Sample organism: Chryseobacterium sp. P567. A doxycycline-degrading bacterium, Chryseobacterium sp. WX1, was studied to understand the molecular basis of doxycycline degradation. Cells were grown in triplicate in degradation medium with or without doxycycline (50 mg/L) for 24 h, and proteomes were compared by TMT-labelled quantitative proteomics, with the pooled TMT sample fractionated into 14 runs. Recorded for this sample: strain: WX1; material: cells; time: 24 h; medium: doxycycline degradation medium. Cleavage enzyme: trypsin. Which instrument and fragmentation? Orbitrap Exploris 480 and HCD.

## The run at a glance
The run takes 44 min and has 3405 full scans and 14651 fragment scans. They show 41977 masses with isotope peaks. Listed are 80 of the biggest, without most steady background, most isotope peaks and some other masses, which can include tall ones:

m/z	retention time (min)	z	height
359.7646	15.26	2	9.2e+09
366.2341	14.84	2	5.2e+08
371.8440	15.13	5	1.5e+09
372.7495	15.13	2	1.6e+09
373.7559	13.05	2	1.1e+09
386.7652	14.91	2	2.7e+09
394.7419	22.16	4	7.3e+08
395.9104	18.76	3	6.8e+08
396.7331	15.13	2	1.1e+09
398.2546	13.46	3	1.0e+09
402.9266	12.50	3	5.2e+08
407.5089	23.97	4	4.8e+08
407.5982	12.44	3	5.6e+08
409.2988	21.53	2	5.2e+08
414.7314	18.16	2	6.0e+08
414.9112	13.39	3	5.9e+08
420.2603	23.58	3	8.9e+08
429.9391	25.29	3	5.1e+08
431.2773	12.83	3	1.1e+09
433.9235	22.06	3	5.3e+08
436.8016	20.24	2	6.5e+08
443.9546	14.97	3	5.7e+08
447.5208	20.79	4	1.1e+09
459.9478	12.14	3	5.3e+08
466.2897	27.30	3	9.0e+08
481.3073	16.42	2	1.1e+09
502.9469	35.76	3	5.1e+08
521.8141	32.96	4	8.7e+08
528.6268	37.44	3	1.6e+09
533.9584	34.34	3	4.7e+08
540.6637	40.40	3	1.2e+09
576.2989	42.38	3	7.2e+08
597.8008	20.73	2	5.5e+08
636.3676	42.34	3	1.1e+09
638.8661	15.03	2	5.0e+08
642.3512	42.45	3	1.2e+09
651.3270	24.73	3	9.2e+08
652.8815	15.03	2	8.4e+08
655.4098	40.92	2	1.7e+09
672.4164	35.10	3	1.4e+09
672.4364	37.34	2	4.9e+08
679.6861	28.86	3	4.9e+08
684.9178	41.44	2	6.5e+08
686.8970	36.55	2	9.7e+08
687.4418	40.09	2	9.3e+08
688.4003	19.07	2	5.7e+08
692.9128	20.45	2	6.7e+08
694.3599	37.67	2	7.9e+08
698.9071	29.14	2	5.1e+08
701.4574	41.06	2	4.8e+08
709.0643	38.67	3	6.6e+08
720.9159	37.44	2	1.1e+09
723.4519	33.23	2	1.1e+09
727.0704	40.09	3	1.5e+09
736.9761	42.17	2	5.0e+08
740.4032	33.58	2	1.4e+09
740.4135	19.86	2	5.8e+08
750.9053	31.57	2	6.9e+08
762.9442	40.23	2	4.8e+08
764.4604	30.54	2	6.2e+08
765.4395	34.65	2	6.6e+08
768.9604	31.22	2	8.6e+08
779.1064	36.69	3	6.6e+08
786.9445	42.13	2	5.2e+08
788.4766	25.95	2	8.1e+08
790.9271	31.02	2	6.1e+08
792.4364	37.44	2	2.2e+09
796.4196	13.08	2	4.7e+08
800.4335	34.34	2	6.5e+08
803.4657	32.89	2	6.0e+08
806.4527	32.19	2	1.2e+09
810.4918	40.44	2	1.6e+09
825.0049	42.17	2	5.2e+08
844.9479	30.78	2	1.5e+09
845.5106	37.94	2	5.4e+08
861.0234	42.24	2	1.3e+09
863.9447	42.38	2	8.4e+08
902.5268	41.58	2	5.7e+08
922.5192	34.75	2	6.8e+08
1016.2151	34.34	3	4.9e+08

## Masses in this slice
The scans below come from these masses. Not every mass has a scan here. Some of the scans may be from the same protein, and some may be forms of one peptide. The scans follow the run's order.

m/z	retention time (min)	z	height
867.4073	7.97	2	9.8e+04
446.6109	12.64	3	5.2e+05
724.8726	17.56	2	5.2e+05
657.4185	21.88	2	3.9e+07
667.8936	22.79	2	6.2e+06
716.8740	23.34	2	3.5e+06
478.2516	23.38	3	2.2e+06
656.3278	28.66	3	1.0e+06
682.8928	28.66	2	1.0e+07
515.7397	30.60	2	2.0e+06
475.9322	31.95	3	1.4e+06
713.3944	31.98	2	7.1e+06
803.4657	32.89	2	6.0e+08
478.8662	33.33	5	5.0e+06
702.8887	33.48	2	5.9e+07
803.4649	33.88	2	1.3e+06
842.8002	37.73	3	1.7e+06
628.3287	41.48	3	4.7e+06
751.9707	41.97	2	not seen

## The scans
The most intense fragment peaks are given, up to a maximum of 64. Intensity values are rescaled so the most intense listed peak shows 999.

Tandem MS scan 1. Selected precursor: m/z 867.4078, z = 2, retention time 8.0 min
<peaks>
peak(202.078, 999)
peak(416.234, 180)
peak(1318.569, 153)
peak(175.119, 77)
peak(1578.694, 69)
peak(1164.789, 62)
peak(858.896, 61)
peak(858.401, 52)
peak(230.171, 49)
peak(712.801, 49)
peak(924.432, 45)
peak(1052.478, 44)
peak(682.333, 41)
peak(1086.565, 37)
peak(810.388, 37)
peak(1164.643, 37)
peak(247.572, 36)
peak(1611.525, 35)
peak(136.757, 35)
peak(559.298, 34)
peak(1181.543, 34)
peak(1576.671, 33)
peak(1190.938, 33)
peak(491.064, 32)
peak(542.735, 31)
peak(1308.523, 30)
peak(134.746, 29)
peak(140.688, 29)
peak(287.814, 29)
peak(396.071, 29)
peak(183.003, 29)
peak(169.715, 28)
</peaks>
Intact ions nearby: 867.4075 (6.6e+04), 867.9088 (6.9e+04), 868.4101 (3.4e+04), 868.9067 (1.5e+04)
Assignment: (tmt)-ADHEQNC(cam)STSTVR - almost certain
Ion assignments:
175.119	y1
230.171	whole tag
416.234	b2
542.735	b7 2+
682.333	b4
810.388	b5
858.401	parent-H2O 2+
858.896	parent-NH3 2+
924.432	b6
1052.478	y9
1181.543	y10
1318.569	y11

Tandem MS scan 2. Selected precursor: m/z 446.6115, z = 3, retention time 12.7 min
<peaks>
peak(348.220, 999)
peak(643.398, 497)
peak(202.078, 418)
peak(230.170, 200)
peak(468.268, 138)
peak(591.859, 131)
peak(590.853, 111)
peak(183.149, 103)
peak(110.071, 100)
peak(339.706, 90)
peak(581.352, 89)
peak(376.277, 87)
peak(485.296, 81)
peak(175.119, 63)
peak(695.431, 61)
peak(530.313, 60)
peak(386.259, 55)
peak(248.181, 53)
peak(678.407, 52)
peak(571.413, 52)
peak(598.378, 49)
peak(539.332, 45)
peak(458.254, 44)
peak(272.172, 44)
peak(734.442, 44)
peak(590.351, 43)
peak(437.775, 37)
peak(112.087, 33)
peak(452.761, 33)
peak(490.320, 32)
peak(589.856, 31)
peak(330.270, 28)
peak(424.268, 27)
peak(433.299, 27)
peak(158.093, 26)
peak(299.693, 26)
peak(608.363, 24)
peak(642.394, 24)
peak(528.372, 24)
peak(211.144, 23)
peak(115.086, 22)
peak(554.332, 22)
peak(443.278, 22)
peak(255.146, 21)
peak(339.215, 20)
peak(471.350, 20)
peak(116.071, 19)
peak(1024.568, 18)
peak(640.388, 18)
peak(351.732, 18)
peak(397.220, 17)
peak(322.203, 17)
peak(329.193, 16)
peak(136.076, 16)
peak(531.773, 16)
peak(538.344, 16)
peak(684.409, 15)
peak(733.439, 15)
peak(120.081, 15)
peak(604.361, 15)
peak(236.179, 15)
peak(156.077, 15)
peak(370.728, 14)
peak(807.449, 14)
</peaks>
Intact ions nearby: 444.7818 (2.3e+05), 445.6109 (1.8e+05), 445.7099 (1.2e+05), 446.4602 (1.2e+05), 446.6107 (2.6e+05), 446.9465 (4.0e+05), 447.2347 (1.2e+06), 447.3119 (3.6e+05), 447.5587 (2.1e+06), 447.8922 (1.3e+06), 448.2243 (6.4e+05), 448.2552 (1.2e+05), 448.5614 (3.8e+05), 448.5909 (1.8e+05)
Assignment: LK(tmt)GDPIGRPR - almost certain
Ion assignments:
112.087	immonium R-NH3
158.093	y1-NH3
175.119	y1
183.149	int(PI-CO)
211.144	int(PI)
230.170	whole tag
236.179	b2 2+
255.146	y2-NH3
272.172	y2
299.693	y5 2+
322.203	b4 2+
339.706	y6-NH3 2+
348.220	y6 2+
370.728	b5 2+
397.220	y7-NH3 2+
424.268	int(PIGR)
468.268	y4-NH3
471.350	b2
485.296	y4
528.372	b3
530.313	int(K(tmt)GD)
581.352	y5-NH3
598.378	y5
604.361	y9-NH3 2+
643.398	b4
678.407	y6-NH3
695.431	y6

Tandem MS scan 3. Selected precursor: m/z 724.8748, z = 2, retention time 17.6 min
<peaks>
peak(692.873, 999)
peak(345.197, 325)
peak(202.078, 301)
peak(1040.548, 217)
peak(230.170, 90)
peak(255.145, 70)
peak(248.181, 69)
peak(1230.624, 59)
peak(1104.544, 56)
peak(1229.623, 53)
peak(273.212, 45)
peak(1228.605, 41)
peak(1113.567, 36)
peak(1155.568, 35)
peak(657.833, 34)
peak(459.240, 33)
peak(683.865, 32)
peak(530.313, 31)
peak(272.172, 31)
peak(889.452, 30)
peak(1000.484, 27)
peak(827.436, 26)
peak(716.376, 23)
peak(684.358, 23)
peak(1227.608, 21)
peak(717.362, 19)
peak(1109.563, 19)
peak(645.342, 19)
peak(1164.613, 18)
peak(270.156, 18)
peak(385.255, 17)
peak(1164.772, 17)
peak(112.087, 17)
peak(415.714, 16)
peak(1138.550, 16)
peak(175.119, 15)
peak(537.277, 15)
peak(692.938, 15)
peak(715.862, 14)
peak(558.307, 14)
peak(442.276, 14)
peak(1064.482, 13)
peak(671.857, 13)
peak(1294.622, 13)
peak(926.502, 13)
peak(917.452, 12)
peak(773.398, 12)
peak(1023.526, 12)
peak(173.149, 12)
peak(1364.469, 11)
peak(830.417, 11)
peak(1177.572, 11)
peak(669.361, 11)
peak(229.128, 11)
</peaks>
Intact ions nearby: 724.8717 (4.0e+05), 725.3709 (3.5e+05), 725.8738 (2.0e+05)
Assignment: (tmt)-N(deam)NVSAGGSM(ox)LPR - almost certain
Ion assignments:
112.087	immonium R-NH3
175.119	y1
230.170	whole tag
255.145	y2-NH3
272.172	y2
345.197	b1
385.255	y3
459.240	b2
530.313	a3
558.307	b3
645.342	b4
692.873	parent-CH4SO 2+
715.862	parent-H2O 2+
716.376	b5
773.398	b6
827.436	y9-CH4SO
830.417	b7
889.452	a8
917.452	b8
926.502	y10-CH4SO
1000.484	b9-CH4SO
1040.548	y11-CH4SO
1064.482	b9
1104.544	y11
1113.567	b10-CH4SO
1177.572	b10

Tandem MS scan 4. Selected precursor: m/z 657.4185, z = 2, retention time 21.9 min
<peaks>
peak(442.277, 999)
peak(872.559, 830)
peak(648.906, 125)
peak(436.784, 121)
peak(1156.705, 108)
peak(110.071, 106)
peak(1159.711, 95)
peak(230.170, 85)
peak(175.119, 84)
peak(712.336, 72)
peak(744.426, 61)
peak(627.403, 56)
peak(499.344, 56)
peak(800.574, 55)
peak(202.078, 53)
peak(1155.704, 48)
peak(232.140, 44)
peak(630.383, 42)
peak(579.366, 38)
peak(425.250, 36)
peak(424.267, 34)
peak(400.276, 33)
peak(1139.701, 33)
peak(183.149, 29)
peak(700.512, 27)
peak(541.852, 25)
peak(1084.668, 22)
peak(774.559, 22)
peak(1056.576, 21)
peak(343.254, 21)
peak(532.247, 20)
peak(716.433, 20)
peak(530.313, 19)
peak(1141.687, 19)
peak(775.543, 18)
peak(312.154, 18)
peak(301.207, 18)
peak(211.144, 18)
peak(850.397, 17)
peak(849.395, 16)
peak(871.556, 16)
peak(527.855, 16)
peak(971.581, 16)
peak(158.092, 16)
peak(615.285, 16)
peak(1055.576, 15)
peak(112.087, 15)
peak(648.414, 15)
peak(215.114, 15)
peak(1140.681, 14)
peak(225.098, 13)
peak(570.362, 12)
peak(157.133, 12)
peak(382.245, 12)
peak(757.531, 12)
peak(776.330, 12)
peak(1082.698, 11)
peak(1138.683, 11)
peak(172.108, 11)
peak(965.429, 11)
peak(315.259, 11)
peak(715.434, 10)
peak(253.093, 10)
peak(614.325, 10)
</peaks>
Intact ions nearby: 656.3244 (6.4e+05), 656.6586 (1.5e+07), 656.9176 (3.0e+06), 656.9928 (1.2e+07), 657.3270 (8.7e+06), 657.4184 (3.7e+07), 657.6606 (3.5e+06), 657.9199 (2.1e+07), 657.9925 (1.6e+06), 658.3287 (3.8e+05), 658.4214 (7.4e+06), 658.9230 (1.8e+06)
Assignment: (tmt)-LK(tmt)GDPIGR - almost certain
Ion assignments:
112.087	immonium R-NH3
158.092	y1-NH3
175.119	y1
183.149	int(PI-CO)
211.144	int(PI)
215.114	y2-NH3
230.170	whole tag
232.140	y2
315.259	a1
343.254	b1
424.267	y4-H2O
425.250	y4-NH3
436.784	b4 2+
442.277	y4
530.313	int(K(tmt)GD)
541.852	b6 2+
570.362	b7 2+
614.325	y6
648.414	parent-H2O 2+
648.906	parent-NH3 2+
700.512	b2
757.531	b3
872.559	b4
971.581	y7
1082.698	b6

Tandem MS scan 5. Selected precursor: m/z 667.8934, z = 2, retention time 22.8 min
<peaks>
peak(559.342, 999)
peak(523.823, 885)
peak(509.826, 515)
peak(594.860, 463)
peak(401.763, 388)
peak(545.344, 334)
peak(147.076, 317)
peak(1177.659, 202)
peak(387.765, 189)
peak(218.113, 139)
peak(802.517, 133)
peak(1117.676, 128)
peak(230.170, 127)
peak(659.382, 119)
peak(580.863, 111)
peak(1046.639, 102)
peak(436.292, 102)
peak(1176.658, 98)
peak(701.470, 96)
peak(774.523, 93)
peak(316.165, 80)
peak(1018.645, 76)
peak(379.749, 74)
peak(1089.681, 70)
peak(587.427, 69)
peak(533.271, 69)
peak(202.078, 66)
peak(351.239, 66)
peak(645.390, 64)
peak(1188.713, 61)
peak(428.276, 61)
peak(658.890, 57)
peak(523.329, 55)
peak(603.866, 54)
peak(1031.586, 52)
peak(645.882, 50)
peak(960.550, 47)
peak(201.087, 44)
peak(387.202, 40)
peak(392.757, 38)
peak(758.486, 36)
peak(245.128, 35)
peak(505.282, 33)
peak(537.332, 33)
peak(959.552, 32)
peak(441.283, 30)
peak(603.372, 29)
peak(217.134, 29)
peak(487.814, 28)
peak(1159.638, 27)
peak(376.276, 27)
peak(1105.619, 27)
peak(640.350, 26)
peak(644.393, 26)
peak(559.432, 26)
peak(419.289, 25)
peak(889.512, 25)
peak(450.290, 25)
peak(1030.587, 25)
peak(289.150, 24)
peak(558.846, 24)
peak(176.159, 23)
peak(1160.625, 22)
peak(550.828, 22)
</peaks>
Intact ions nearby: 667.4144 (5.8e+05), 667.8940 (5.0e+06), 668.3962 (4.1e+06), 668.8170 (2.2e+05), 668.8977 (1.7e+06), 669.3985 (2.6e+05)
Assignment: (tmt)-K(tmt)NTPFAAQ - almost certain
Ion assignments:
147.076	y1
201.087	y2-NH3
217.134	int(PF-CO)
218.113	y2
230.170	whole tag
245.128	int(PF)
289.150	y3
316.165	int(PFA)
387.202	int(PFAA)
441.283	b4-H2O 2+
450.290	b4 2+
523.823	b5 2+
533.271	y5
550.828	b6-NH3 2+
559.342	b6 2+
559.432	a1
587.427	b1
594.860	b7 2+
658.890	parent-H2O 2+
659.382	parent-NH3 2+
701.470	b2
774.523	a3
802.517	b3
1018.645	a5
1046.639	b5
1089.681	a6
1117.676	b6
1188.713	b7

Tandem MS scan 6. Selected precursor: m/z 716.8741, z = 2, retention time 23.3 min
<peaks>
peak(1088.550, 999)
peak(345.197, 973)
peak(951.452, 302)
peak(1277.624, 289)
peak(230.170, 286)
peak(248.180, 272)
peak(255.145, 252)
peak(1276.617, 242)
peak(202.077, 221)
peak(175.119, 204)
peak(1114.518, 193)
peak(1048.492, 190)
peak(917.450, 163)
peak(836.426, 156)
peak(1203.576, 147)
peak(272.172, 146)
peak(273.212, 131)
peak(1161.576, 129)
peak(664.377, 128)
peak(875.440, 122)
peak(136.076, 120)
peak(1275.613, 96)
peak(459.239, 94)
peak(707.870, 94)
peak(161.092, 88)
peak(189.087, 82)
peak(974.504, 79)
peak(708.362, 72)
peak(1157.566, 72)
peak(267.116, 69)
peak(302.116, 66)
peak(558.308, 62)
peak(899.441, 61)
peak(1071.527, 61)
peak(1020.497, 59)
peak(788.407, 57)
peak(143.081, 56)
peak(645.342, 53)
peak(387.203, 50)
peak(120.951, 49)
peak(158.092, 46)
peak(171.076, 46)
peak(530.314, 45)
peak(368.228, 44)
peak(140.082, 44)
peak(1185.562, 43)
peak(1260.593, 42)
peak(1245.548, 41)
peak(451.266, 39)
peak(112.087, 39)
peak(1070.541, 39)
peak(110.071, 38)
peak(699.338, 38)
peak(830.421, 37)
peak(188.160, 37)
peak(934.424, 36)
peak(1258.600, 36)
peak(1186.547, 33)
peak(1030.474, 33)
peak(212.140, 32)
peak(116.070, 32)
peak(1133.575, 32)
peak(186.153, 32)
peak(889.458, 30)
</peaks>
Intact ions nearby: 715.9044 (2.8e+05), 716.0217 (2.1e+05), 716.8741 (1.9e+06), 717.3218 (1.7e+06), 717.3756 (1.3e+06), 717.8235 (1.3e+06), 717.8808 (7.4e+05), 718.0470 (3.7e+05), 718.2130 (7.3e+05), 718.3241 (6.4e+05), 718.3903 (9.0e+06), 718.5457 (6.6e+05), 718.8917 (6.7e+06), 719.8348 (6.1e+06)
Relative to scan 3, the neutral mass is about 16.00 Da lighter. Shared peaks include that scan's b1, b2, b3, b4, b7, b8, y1 and y2. Shifted by that mass: scan 3's b9 to 1048.492, b10 to 1161.576, y11 to 1088.550.
Assignment: (tmt)-N(deam)NVSAGGSMLPR - almost certain
Ion assignments:
112.087	immonium R-NH3
158.092	y1-NH3
175.119	y1
230.170	whole tag
255.145	y2-NH3
272.172	y2
345.197	b1
368.228	y3-NH3
459.239	b2
530.314	a3
558.308	b3
645.342	b4
707.870	parent-H2O 2+
708.362	parent-NH3 2+
788.407	y8
830.421	b7
875.440	y9
889.458	a8
899.441	b8-H2O
917.450	b8
974.504	y10
1020.497	a9
1030.474	b9-H2O
1048.492	b9
1070.541	y11-H2O
1071.527	y11-NH3
1088.550	y11
1133.575	a10
1161.576	b10

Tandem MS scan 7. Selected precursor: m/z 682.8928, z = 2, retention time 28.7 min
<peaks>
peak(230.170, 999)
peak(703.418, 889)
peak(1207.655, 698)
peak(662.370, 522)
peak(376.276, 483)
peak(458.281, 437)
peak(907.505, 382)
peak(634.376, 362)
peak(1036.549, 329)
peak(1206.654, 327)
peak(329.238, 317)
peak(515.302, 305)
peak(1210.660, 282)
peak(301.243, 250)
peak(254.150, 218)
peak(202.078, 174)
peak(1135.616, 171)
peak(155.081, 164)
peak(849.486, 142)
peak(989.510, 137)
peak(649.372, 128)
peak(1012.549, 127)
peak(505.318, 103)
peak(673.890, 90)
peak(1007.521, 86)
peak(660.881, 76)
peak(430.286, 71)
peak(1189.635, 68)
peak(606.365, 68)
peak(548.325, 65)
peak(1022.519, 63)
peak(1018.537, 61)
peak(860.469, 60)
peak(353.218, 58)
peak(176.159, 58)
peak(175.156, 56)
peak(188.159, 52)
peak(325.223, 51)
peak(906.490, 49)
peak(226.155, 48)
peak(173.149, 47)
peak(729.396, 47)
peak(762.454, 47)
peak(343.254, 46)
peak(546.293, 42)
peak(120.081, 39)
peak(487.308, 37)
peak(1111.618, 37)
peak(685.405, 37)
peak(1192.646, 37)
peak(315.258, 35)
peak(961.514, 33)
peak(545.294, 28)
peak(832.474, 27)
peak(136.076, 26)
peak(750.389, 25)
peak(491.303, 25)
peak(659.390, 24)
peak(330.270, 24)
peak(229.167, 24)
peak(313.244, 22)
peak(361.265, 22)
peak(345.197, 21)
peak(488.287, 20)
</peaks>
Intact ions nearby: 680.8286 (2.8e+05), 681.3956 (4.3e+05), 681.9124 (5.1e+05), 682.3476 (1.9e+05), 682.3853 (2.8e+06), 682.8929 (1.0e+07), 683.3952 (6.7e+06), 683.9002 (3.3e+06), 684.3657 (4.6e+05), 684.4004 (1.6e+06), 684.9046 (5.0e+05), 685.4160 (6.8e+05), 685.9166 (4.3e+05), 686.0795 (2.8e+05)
Assignment: (tmt)-VEGFPTEK(tmt) - almost certain
Ion assignments:
120.081	immonium F
230.170	whole tag
301.243	a1
329.238	b1
376.276	y1
430.286	a2
458.281	b2
487.308	a3
488.287	y2-NH3
505.318	y2
515.302	b3
606.365	y3
634.376	a4
662.370	b4
673.890	parent-H2O 2+
685.405	y4-H2O
703.418	y4
832.474	y5-H2O
860.469	b6
907.505	y6
961.514	a7
989.510	b7
1018.537	y7-H2O
1036.549	y7

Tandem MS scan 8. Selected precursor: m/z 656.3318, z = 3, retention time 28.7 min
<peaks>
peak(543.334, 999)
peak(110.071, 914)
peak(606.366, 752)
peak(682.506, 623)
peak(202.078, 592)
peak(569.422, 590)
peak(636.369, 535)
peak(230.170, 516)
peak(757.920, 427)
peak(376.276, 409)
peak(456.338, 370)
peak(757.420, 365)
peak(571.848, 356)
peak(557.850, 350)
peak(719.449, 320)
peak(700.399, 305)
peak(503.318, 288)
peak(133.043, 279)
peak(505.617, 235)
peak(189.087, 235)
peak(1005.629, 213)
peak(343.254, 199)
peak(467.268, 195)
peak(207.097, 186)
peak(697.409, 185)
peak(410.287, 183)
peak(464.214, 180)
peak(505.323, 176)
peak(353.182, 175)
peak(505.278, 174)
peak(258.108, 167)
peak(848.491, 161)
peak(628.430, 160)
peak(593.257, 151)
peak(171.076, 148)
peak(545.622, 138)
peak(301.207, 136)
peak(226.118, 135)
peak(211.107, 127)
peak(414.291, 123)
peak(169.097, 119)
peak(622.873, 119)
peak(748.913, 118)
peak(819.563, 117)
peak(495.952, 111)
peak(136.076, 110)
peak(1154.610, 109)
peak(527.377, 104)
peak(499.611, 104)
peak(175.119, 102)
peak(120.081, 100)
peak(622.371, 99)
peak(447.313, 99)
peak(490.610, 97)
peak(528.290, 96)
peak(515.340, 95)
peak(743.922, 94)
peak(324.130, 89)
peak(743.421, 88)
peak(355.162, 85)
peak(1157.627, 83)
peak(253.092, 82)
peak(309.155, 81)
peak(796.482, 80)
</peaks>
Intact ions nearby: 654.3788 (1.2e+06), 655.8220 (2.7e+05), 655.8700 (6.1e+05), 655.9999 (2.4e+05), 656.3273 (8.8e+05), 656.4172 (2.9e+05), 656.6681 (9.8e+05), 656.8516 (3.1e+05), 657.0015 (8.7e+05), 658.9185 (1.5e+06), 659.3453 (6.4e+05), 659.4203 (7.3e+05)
Assignment: (tmt)-LLILHADHEQNC(cam)STS - almost certain
Ion assignments:
110.071	immonium H
133.043	immonium C(cam)
189.087	y2-H2O
207.097	y2
230.170	whole tag
324.130	int(HAD)
343.254	b1
410.287	b5 2+
456.338	b2
503.318	b7 2+
569.422	b3
571.848	b8 2+
636.369	b9 2+
682.506	b4
700.399	b10 2+
748.913	b11-NH3 2+
757.420	b11 2+
757.920	b11 2+ isotope
819.563	b5
1005.629	b7

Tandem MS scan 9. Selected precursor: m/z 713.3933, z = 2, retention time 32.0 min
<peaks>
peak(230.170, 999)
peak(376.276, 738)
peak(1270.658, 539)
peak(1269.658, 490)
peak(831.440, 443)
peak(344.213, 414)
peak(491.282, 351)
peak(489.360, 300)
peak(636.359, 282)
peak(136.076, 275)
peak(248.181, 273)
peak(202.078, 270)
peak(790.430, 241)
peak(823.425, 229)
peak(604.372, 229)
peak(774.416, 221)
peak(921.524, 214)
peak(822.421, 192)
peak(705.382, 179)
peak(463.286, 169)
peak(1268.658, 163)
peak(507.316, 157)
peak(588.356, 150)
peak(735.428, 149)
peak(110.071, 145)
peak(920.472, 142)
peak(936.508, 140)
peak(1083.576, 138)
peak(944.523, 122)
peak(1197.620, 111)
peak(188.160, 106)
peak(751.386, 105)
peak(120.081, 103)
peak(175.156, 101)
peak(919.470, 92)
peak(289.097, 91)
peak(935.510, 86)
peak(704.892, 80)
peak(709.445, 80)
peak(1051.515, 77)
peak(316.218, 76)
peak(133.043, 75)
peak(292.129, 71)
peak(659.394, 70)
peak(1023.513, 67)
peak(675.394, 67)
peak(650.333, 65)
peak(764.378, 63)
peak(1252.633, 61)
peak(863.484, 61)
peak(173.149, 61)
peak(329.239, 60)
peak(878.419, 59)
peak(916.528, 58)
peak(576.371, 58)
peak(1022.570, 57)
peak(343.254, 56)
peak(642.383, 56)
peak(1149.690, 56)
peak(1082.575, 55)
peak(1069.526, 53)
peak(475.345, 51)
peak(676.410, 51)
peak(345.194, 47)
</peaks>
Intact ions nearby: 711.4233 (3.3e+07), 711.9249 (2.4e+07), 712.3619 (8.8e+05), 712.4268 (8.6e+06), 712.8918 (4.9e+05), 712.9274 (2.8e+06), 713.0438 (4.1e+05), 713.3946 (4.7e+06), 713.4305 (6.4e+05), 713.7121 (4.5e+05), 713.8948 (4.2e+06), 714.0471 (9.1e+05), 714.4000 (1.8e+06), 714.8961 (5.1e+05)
Assignment: (tmt)-NFIADEMK(tmt) - almost certain
Ion assignments:
120.081	immonium F
230.170	whole tag
316.218	a1
344.213	b1
376.276	y1
463.286	a2
491.282	b2
507.316	y2
576.371	a3
604.372	b3
636.359	y3
751.386	y4
790.430	b5
822.421	y5
919.470	b6
935.510	y6
1082.575	y7

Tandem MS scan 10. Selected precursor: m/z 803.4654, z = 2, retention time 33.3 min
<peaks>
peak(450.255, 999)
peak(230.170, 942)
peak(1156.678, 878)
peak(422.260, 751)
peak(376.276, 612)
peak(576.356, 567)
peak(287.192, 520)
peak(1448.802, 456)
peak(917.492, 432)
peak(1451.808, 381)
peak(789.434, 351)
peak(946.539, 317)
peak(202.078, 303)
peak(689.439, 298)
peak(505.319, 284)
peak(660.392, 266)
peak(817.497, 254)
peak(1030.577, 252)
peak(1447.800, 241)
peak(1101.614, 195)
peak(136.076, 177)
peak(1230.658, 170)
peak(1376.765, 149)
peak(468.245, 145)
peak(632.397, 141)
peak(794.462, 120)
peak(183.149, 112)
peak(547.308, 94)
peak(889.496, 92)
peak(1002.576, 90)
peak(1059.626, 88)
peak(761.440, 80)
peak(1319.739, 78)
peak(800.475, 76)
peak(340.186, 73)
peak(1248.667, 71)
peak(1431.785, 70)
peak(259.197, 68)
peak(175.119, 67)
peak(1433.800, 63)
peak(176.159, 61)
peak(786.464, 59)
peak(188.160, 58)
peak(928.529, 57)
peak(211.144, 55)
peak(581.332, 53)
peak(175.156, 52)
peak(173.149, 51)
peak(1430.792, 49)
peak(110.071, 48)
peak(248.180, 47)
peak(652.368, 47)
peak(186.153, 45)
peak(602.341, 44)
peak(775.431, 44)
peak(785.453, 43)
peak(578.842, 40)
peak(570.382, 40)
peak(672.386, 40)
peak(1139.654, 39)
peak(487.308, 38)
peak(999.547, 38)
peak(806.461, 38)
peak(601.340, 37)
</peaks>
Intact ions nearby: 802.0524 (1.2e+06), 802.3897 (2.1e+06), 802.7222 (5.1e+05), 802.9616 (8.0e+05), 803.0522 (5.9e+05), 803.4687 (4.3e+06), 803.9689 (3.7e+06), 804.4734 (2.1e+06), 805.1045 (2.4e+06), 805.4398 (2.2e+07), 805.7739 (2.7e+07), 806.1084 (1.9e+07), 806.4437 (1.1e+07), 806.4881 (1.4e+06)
Assignment: (tmt)-GYPIEQIAEK(tmt) - almost certain
Ion assignments:
136.076	immonium Y
183.149	int(PI-CO)
211.144	int(PI)
230.170	whole tag
259.197	a1
287.192	b1
340.186	int(PIE)
376.276	y1
422.260	a2
450.255	b2
468.245	int(PIEQ)
487.308	y2-H2O
505.319	y2
547.308	b3
576.356	y3
578.842	y8 2+
581.332	int(PIEQI)
632.397	a4
652.368	int(PIEQIA)
660.392	b4
689.439	y4
761.440	a5
789.434	b5
794.462	parent-H2O 2+
800.475	y5-NH3
817.497	y5
889.496	a6
917.492	b6
928.529	y6-H2O
946.539	y6
1002.576	a7
1030.577	b7
1059.626	y7
1101.614	b8
1139.654	y8-NH3
1156.678	y8
1230.658	b9
1319.739	y9

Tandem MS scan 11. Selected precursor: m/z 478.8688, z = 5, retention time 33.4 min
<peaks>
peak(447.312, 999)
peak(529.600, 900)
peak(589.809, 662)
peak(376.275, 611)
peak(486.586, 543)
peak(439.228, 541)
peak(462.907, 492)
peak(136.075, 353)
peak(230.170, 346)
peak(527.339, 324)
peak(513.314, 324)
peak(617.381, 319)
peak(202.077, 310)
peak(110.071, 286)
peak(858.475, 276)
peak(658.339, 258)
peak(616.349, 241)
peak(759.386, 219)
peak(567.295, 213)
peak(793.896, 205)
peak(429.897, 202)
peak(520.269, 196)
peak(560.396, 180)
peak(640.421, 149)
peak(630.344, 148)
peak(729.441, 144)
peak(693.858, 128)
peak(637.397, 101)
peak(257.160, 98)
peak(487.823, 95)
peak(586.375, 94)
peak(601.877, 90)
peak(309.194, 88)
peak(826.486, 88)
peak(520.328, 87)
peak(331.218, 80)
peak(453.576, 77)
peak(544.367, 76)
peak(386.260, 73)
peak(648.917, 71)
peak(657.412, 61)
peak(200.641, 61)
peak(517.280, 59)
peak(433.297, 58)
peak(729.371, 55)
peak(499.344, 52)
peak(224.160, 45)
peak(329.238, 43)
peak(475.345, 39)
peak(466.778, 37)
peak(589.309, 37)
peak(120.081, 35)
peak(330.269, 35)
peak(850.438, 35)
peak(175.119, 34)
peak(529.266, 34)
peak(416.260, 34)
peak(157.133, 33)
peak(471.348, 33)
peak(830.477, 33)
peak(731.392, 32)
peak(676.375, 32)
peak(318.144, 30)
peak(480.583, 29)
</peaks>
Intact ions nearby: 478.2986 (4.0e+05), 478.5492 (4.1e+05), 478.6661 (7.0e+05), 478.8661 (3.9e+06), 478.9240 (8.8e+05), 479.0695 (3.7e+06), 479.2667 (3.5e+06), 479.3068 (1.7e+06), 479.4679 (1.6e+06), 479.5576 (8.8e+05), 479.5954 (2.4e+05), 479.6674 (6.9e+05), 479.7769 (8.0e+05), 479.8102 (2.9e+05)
Assignment: (tmt)-SK(tmt)EEMDHAAELMIAK(tmt) - highly likely
Ion assignments:
110.071	immonium H
224.160	y2 2+
230.170	whole tag
376.275	y1
439.228	b7 3+
447.312	y2
462.907	b8 3+
466.778	b4 2+
486.586	b9 3+
529.600	b10 3+
560.396	y3
567.295	b11 3+
589.809	b6 2+
616.349	int(K(tmt)EE)
658.339	b7 2+
693.858	b8 2+
729.371	b9 2+
793.896	b10 2+
850.438	b11 2+

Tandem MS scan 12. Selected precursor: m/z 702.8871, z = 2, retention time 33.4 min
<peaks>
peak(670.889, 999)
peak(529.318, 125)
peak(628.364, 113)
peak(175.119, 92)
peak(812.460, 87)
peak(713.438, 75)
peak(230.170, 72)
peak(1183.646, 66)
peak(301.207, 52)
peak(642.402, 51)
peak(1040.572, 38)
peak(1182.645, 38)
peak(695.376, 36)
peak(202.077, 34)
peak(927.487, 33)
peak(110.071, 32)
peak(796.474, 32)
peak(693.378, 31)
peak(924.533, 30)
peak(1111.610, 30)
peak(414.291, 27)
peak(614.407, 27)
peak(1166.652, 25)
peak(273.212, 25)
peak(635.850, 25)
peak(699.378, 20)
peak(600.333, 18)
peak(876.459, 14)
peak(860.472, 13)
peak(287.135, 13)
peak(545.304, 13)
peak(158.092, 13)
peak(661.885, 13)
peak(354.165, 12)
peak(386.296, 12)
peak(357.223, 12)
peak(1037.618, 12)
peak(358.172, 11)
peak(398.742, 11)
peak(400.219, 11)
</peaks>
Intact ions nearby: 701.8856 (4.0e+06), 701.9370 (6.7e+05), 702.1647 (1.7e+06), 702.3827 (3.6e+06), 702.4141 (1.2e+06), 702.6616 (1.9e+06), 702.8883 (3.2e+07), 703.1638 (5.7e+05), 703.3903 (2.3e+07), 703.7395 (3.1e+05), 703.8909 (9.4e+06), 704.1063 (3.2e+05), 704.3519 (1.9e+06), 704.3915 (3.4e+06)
Assignment: (tmt)-ALDIAM(ox)QLER - almost certain
Ion assignments:
158.092	y1-NH3
175.119	y1
230.170	whole tag
273.212	a1
287.135	y2-NH3
301.207	b1
386.296	a2
400.219	y3-NH3
414.291	b2
529.318	b3
545.304	y4
614.407	a4
642.402	b4
670.889	parent-CH4SO 2+
699.378	y6-CH4SO
713.438	b5
796.474	b6-CH4SO
812.460	y7-CH4SO
860.472	b6
876.459	y7
924.533	b7-CH4SO
927.487	y8-CH4SO
1037.618	b8-CH4SO
1040.572	y9-CH4SO
1166.652	b9-CH4SO

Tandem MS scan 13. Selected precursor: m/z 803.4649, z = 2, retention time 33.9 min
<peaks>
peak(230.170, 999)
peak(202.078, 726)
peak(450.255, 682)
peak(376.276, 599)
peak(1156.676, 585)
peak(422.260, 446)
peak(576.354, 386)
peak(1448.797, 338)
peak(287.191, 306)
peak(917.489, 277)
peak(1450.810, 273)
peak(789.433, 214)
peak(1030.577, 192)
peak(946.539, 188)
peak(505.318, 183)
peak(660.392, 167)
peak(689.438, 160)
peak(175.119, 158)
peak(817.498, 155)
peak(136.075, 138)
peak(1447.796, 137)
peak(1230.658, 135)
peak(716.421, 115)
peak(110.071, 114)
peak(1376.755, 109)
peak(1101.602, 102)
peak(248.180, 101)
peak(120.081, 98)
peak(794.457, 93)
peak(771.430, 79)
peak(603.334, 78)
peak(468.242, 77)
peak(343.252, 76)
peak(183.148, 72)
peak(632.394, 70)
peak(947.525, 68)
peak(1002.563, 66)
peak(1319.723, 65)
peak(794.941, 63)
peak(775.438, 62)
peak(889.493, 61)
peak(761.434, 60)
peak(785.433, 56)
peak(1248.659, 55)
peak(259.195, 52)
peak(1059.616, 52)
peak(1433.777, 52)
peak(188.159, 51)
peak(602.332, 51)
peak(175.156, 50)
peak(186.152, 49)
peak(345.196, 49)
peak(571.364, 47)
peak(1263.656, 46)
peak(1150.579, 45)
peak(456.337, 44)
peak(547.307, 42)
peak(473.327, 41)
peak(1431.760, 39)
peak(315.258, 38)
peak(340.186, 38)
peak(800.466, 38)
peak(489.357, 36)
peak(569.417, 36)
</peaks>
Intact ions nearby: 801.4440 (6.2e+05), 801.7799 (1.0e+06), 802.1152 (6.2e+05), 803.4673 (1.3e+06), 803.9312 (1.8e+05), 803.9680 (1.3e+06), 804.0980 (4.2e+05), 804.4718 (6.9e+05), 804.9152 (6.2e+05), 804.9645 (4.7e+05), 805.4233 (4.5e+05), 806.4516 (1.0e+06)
Same precursor as scan 10. Recurring here: scan 10's y1, y2, y3, y4, y5, y6, y7 and y8.
Assignment: (tmt)-GYPIEQIAEK(tmt) - almost certain
Ion assignments:
136.075	immonium Y
230.170	whole tag
259.195	a1
287.191	b1
340.186	int(PIE)
376.276	y1
422.260	a2
450.255	b2
468.242	int(PIEQ)
505.318	y2
547.307	b3
576.354	y3
632.394	a4
660.392	b4
689.438	y4
761.434	a5
771.430	b5-H2O
789.433	b5
794.457	parent-H2O 2+
800.466	y5-NH3
817.498	y5
889.493	a6
917.489	b6
946.539	y6
1030.577	b7
1059.616	y7
1156.676	y8
1230.658	b9

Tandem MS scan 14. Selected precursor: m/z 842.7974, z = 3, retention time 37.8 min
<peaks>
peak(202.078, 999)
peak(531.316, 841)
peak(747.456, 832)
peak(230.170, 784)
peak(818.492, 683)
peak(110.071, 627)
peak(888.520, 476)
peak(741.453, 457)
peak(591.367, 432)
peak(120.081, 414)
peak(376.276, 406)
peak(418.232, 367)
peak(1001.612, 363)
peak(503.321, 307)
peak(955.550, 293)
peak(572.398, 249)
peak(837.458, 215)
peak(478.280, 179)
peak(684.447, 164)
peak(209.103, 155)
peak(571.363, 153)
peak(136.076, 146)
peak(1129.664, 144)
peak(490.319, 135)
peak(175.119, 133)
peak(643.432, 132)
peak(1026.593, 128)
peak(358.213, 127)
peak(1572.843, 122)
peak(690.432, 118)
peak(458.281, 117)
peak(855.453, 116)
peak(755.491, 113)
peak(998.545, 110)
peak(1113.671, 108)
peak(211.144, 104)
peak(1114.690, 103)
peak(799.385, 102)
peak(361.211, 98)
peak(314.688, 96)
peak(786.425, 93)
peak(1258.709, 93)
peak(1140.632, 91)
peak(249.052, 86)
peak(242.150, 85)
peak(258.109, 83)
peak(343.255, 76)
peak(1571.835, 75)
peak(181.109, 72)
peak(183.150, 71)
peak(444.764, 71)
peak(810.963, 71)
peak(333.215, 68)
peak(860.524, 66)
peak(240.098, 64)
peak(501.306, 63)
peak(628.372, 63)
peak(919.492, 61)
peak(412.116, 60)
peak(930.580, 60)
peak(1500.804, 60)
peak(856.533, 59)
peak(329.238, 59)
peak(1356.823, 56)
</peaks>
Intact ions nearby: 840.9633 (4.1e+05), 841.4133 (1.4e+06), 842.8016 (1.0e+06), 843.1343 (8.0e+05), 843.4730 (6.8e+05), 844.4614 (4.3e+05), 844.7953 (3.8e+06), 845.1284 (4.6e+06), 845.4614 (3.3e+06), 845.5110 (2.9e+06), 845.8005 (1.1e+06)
Assignment: (tmt)-MGIPIFIQEQNAHAGVTNK(tmt) - almost certain
Ion assignments:
110.071	immonium H
120.081	immonium F
181.109	int(AH-CO)
183.150	int(IP-CO)
209.103	int(AH)
211.144	int(IP)
230.170	whole tag
240.098	int(QE-H2O)
242.150	int(IQ)
258.109	int(QE)
333.215	a1
358.213	int(PIF)
361.211	b1
376.276	y1
418.232	b2
478.280	y7 2+
490.319	y2
503.321	a3
531.316	b3
591.367	y3
628.372	b4
690.432	y4
741.453	b5
747.456	y5
818.492	y6
860.524	a6
888.520	b6
955.550	y7
998.545	y16 2+
1001.612	b7
1026.593	y8
1129.664	b8
1140.632	y9
1258.709	b9
1500.804	b11
1571.835	b12
1572.843	b12 isotope
Further peaks fit a co-eluting peptide: (tmt)-VELIATSVAPVK(tmt) (2+, m/z 843.03): b2 458.281, b3 571.363, y3 572.398, y4 643.432, b4 684.447, b5 755.491, b6 856.533, y7 930.580, b9 1113.671, y11 1356.823

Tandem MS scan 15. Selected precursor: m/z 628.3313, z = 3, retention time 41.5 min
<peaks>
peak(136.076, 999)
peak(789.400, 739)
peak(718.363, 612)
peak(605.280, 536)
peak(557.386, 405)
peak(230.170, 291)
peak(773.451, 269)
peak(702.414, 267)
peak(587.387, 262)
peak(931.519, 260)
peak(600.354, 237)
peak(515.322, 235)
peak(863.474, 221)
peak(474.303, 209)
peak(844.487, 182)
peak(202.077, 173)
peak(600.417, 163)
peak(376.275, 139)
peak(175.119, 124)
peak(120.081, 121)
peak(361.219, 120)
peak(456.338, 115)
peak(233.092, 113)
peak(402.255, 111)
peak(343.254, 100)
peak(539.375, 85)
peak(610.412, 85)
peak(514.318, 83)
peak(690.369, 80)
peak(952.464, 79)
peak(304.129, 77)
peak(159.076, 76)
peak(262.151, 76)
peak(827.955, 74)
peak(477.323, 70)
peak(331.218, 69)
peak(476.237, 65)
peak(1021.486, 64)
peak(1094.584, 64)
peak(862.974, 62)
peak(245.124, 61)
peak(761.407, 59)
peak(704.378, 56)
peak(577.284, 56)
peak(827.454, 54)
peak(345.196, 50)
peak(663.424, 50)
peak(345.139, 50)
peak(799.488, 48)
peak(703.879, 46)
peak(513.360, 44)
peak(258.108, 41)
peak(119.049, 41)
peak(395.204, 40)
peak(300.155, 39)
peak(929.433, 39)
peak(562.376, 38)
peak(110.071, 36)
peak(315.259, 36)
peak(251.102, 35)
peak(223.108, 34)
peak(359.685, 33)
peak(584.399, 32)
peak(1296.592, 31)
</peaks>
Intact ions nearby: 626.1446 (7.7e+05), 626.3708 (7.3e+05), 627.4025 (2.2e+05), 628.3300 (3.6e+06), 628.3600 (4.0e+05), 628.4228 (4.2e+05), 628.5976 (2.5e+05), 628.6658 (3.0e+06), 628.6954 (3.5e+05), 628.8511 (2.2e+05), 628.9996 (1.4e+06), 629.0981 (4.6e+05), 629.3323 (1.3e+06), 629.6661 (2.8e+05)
Assignment: (tmt)-DMELAYSAADIIVSR - almost certain
Ion assignments:
136.076	immonium Y
159.076	int(SA)
175.119	y1
223.108	int(YS-CO)
230.170	whole tag
233.092	int(YS-H2O)
245.124	y2-NH3
251.102	int(YS)
258.108	int(AAD)
262.151	y2
300.155	int(ADI)
345.139	int(SAAD)
345.196	b1
361.219	y3
474.303	y4
476.237	b2
577.284	a3
587.387	y5
605.280	b3
690.369	a4
702.414	y6
704.378	y13 2+
718.363	b4
761.407	a5
773.451	y7
789.400	b5
827.454	y8-NH3
844.487	y8
931.519	y9
952.464	b6
1021.486	b7-H2O
1094.584	y10
1296.592	b10

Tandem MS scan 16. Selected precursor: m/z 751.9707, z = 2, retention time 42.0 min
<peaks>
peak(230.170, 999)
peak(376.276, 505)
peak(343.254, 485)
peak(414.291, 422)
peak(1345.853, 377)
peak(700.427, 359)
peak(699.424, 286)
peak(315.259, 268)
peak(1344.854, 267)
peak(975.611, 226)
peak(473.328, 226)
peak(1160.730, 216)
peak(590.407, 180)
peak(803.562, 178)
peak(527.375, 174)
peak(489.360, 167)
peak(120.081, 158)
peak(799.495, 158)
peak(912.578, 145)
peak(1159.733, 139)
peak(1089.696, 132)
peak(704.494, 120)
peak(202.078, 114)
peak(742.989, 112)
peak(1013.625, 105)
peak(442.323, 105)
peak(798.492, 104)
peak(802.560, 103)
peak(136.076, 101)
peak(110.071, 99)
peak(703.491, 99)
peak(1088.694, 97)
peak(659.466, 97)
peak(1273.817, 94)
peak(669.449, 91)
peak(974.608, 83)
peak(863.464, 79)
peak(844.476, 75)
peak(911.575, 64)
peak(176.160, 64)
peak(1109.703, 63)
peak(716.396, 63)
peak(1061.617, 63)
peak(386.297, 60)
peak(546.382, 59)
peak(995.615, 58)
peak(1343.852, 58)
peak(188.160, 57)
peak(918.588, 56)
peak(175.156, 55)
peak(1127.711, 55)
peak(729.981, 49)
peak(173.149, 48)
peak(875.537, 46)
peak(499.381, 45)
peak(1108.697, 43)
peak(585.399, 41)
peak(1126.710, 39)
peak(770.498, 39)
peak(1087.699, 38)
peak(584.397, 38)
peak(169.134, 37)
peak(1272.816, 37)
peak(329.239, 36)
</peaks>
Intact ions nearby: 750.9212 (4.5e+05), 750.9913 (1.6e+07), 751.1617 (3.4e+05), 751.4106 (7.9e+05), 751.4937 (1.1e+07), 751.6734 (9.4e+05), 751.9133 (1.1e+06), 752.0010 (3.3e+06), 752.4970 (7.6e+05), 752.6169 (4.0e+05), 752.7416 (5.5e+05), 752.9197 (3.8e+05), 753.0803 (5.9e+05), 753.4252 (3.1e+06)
Assignment: (tmt)-IVWTDLGIK(tmt) - almost certain
Ion assignments:
230.170	whole tag
315.259	a1
343.254	b1
376.276	y1
442.323	b2
489.360	y2
546.382	y3
659.466	y4
844.476	b5
875.537	y6
1061.617	y7
Further peaks fit a co-eluting peptide: (tmt)-LAIGDVLTIK(tmt) (2+, m/z 750.99): b2 414.291, b3 527.375, b4 584.397, y3 590.407, b5 699.424, y4 703.491, b6 798.492, y5 802.560, b7 911.575, y7 974.608, y8 1087.699

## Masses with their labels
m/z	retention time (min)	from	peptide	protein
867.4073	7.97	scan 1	(tmt)-ADHEQNC(cam)STSTVR	Citrate synthase (A0A1Z3W7E1)
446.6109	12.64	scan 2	LK(tmt)GDPIGRPR	Citrate synthase (A0A1Z3W7E1)
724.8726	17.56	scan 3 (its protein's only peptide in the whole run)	(tmt)-N(deam)NVSAGGSM(ox)LPR	Efflux RND transporter permease subunit (A0A411DK41) (rests on one peptide)
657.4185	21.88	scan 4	(tmt)-LK(tmt)GDPIGR	Citrate synthase (A0A1Z3W7E1)
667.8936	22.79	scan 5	(tmt)-K(tmt)NTPFAAQ	rpsK
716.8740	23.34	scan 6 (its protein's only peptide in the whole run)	(tmt)-N(deam)NVSAGGSMLPR	Efflux RND transporter permease subunit (A0A411DK41) (rests on one peptide)
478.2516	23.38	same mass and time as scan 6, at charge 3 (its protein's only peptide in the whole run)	(tmt)-N(deam)NVSAGGSMLPR	Efflux RND transporter permease subunit (A0A411DK41) (rests on one peptide)
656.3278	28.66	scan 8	(tmt)-LLILHADHEQNC(cam)STS	Citrate synthase (A0A1Z3W7E1)
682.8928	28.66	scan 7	(tmt)-VEGFPTEK(tmt)	murG
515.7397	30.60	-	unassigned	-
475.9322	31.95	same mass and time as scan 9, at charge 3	(tmt)-NFIADEMK(tmt)	Citrate synthase (A0A1Z3W7E1)
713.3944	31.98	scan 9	(tmt)-NFIADEMK(tmt)	Citrate synthase (A0A1Z3W7E1)
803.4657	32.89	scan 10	(tmt)-GYPIEQIAEK(tmt)	Citrate synthase (A0A1Z3W7E1)
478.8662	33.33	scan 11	(tmt)-SK(tmt)EEMDHAAELMIAK(tmt)	Citrate synthase (A0A1Z3W7E1)
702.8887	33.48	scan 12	(tmt)-ALDIAM(ox)QLER	Citrate synthase (A0A1Z3W7E1)
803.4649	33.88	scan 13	(tmt)-GYPIEQIAEK(tmt)	Citrate synthase (A0A1Z3W7E1)
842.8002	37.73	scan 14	(tmt)-MGIPIFIQEQNAHAGVTNK(tmt)	murG
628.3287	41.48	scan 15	(tmt)-DMELAYSAADIIVSR	murG
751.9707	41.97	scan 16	(tmt)-IVWTDLGIK(tmt)	DNA polymerase III subunit delta (A0A5R9PJ83)

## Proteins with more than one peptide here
- Scans 1, 2, 4, 8, 9, 10, 11, 12 and 13: 8 peptides of Citrate synthase (EG352_17360, A0A1Z3W7E1, Chryseobacterium indologenes). These scans cover residues 71-80, 112-119, 154-168, 223-240, 337-346 and 402-411 of its 428 residues.
- Scans 7, 14 and 15: 3 peptides of UDP-N-acetylglucosamine--N-acetylmuramyl-(pentapeptide) pyrophosphoryl-undecaprenol N-acetylglucosamine transferase (murG, A0A411DSB8, Chryseobacterium indologenes). These scans cover residues 118-136, 152-159 and 254-268 of its 364 residues.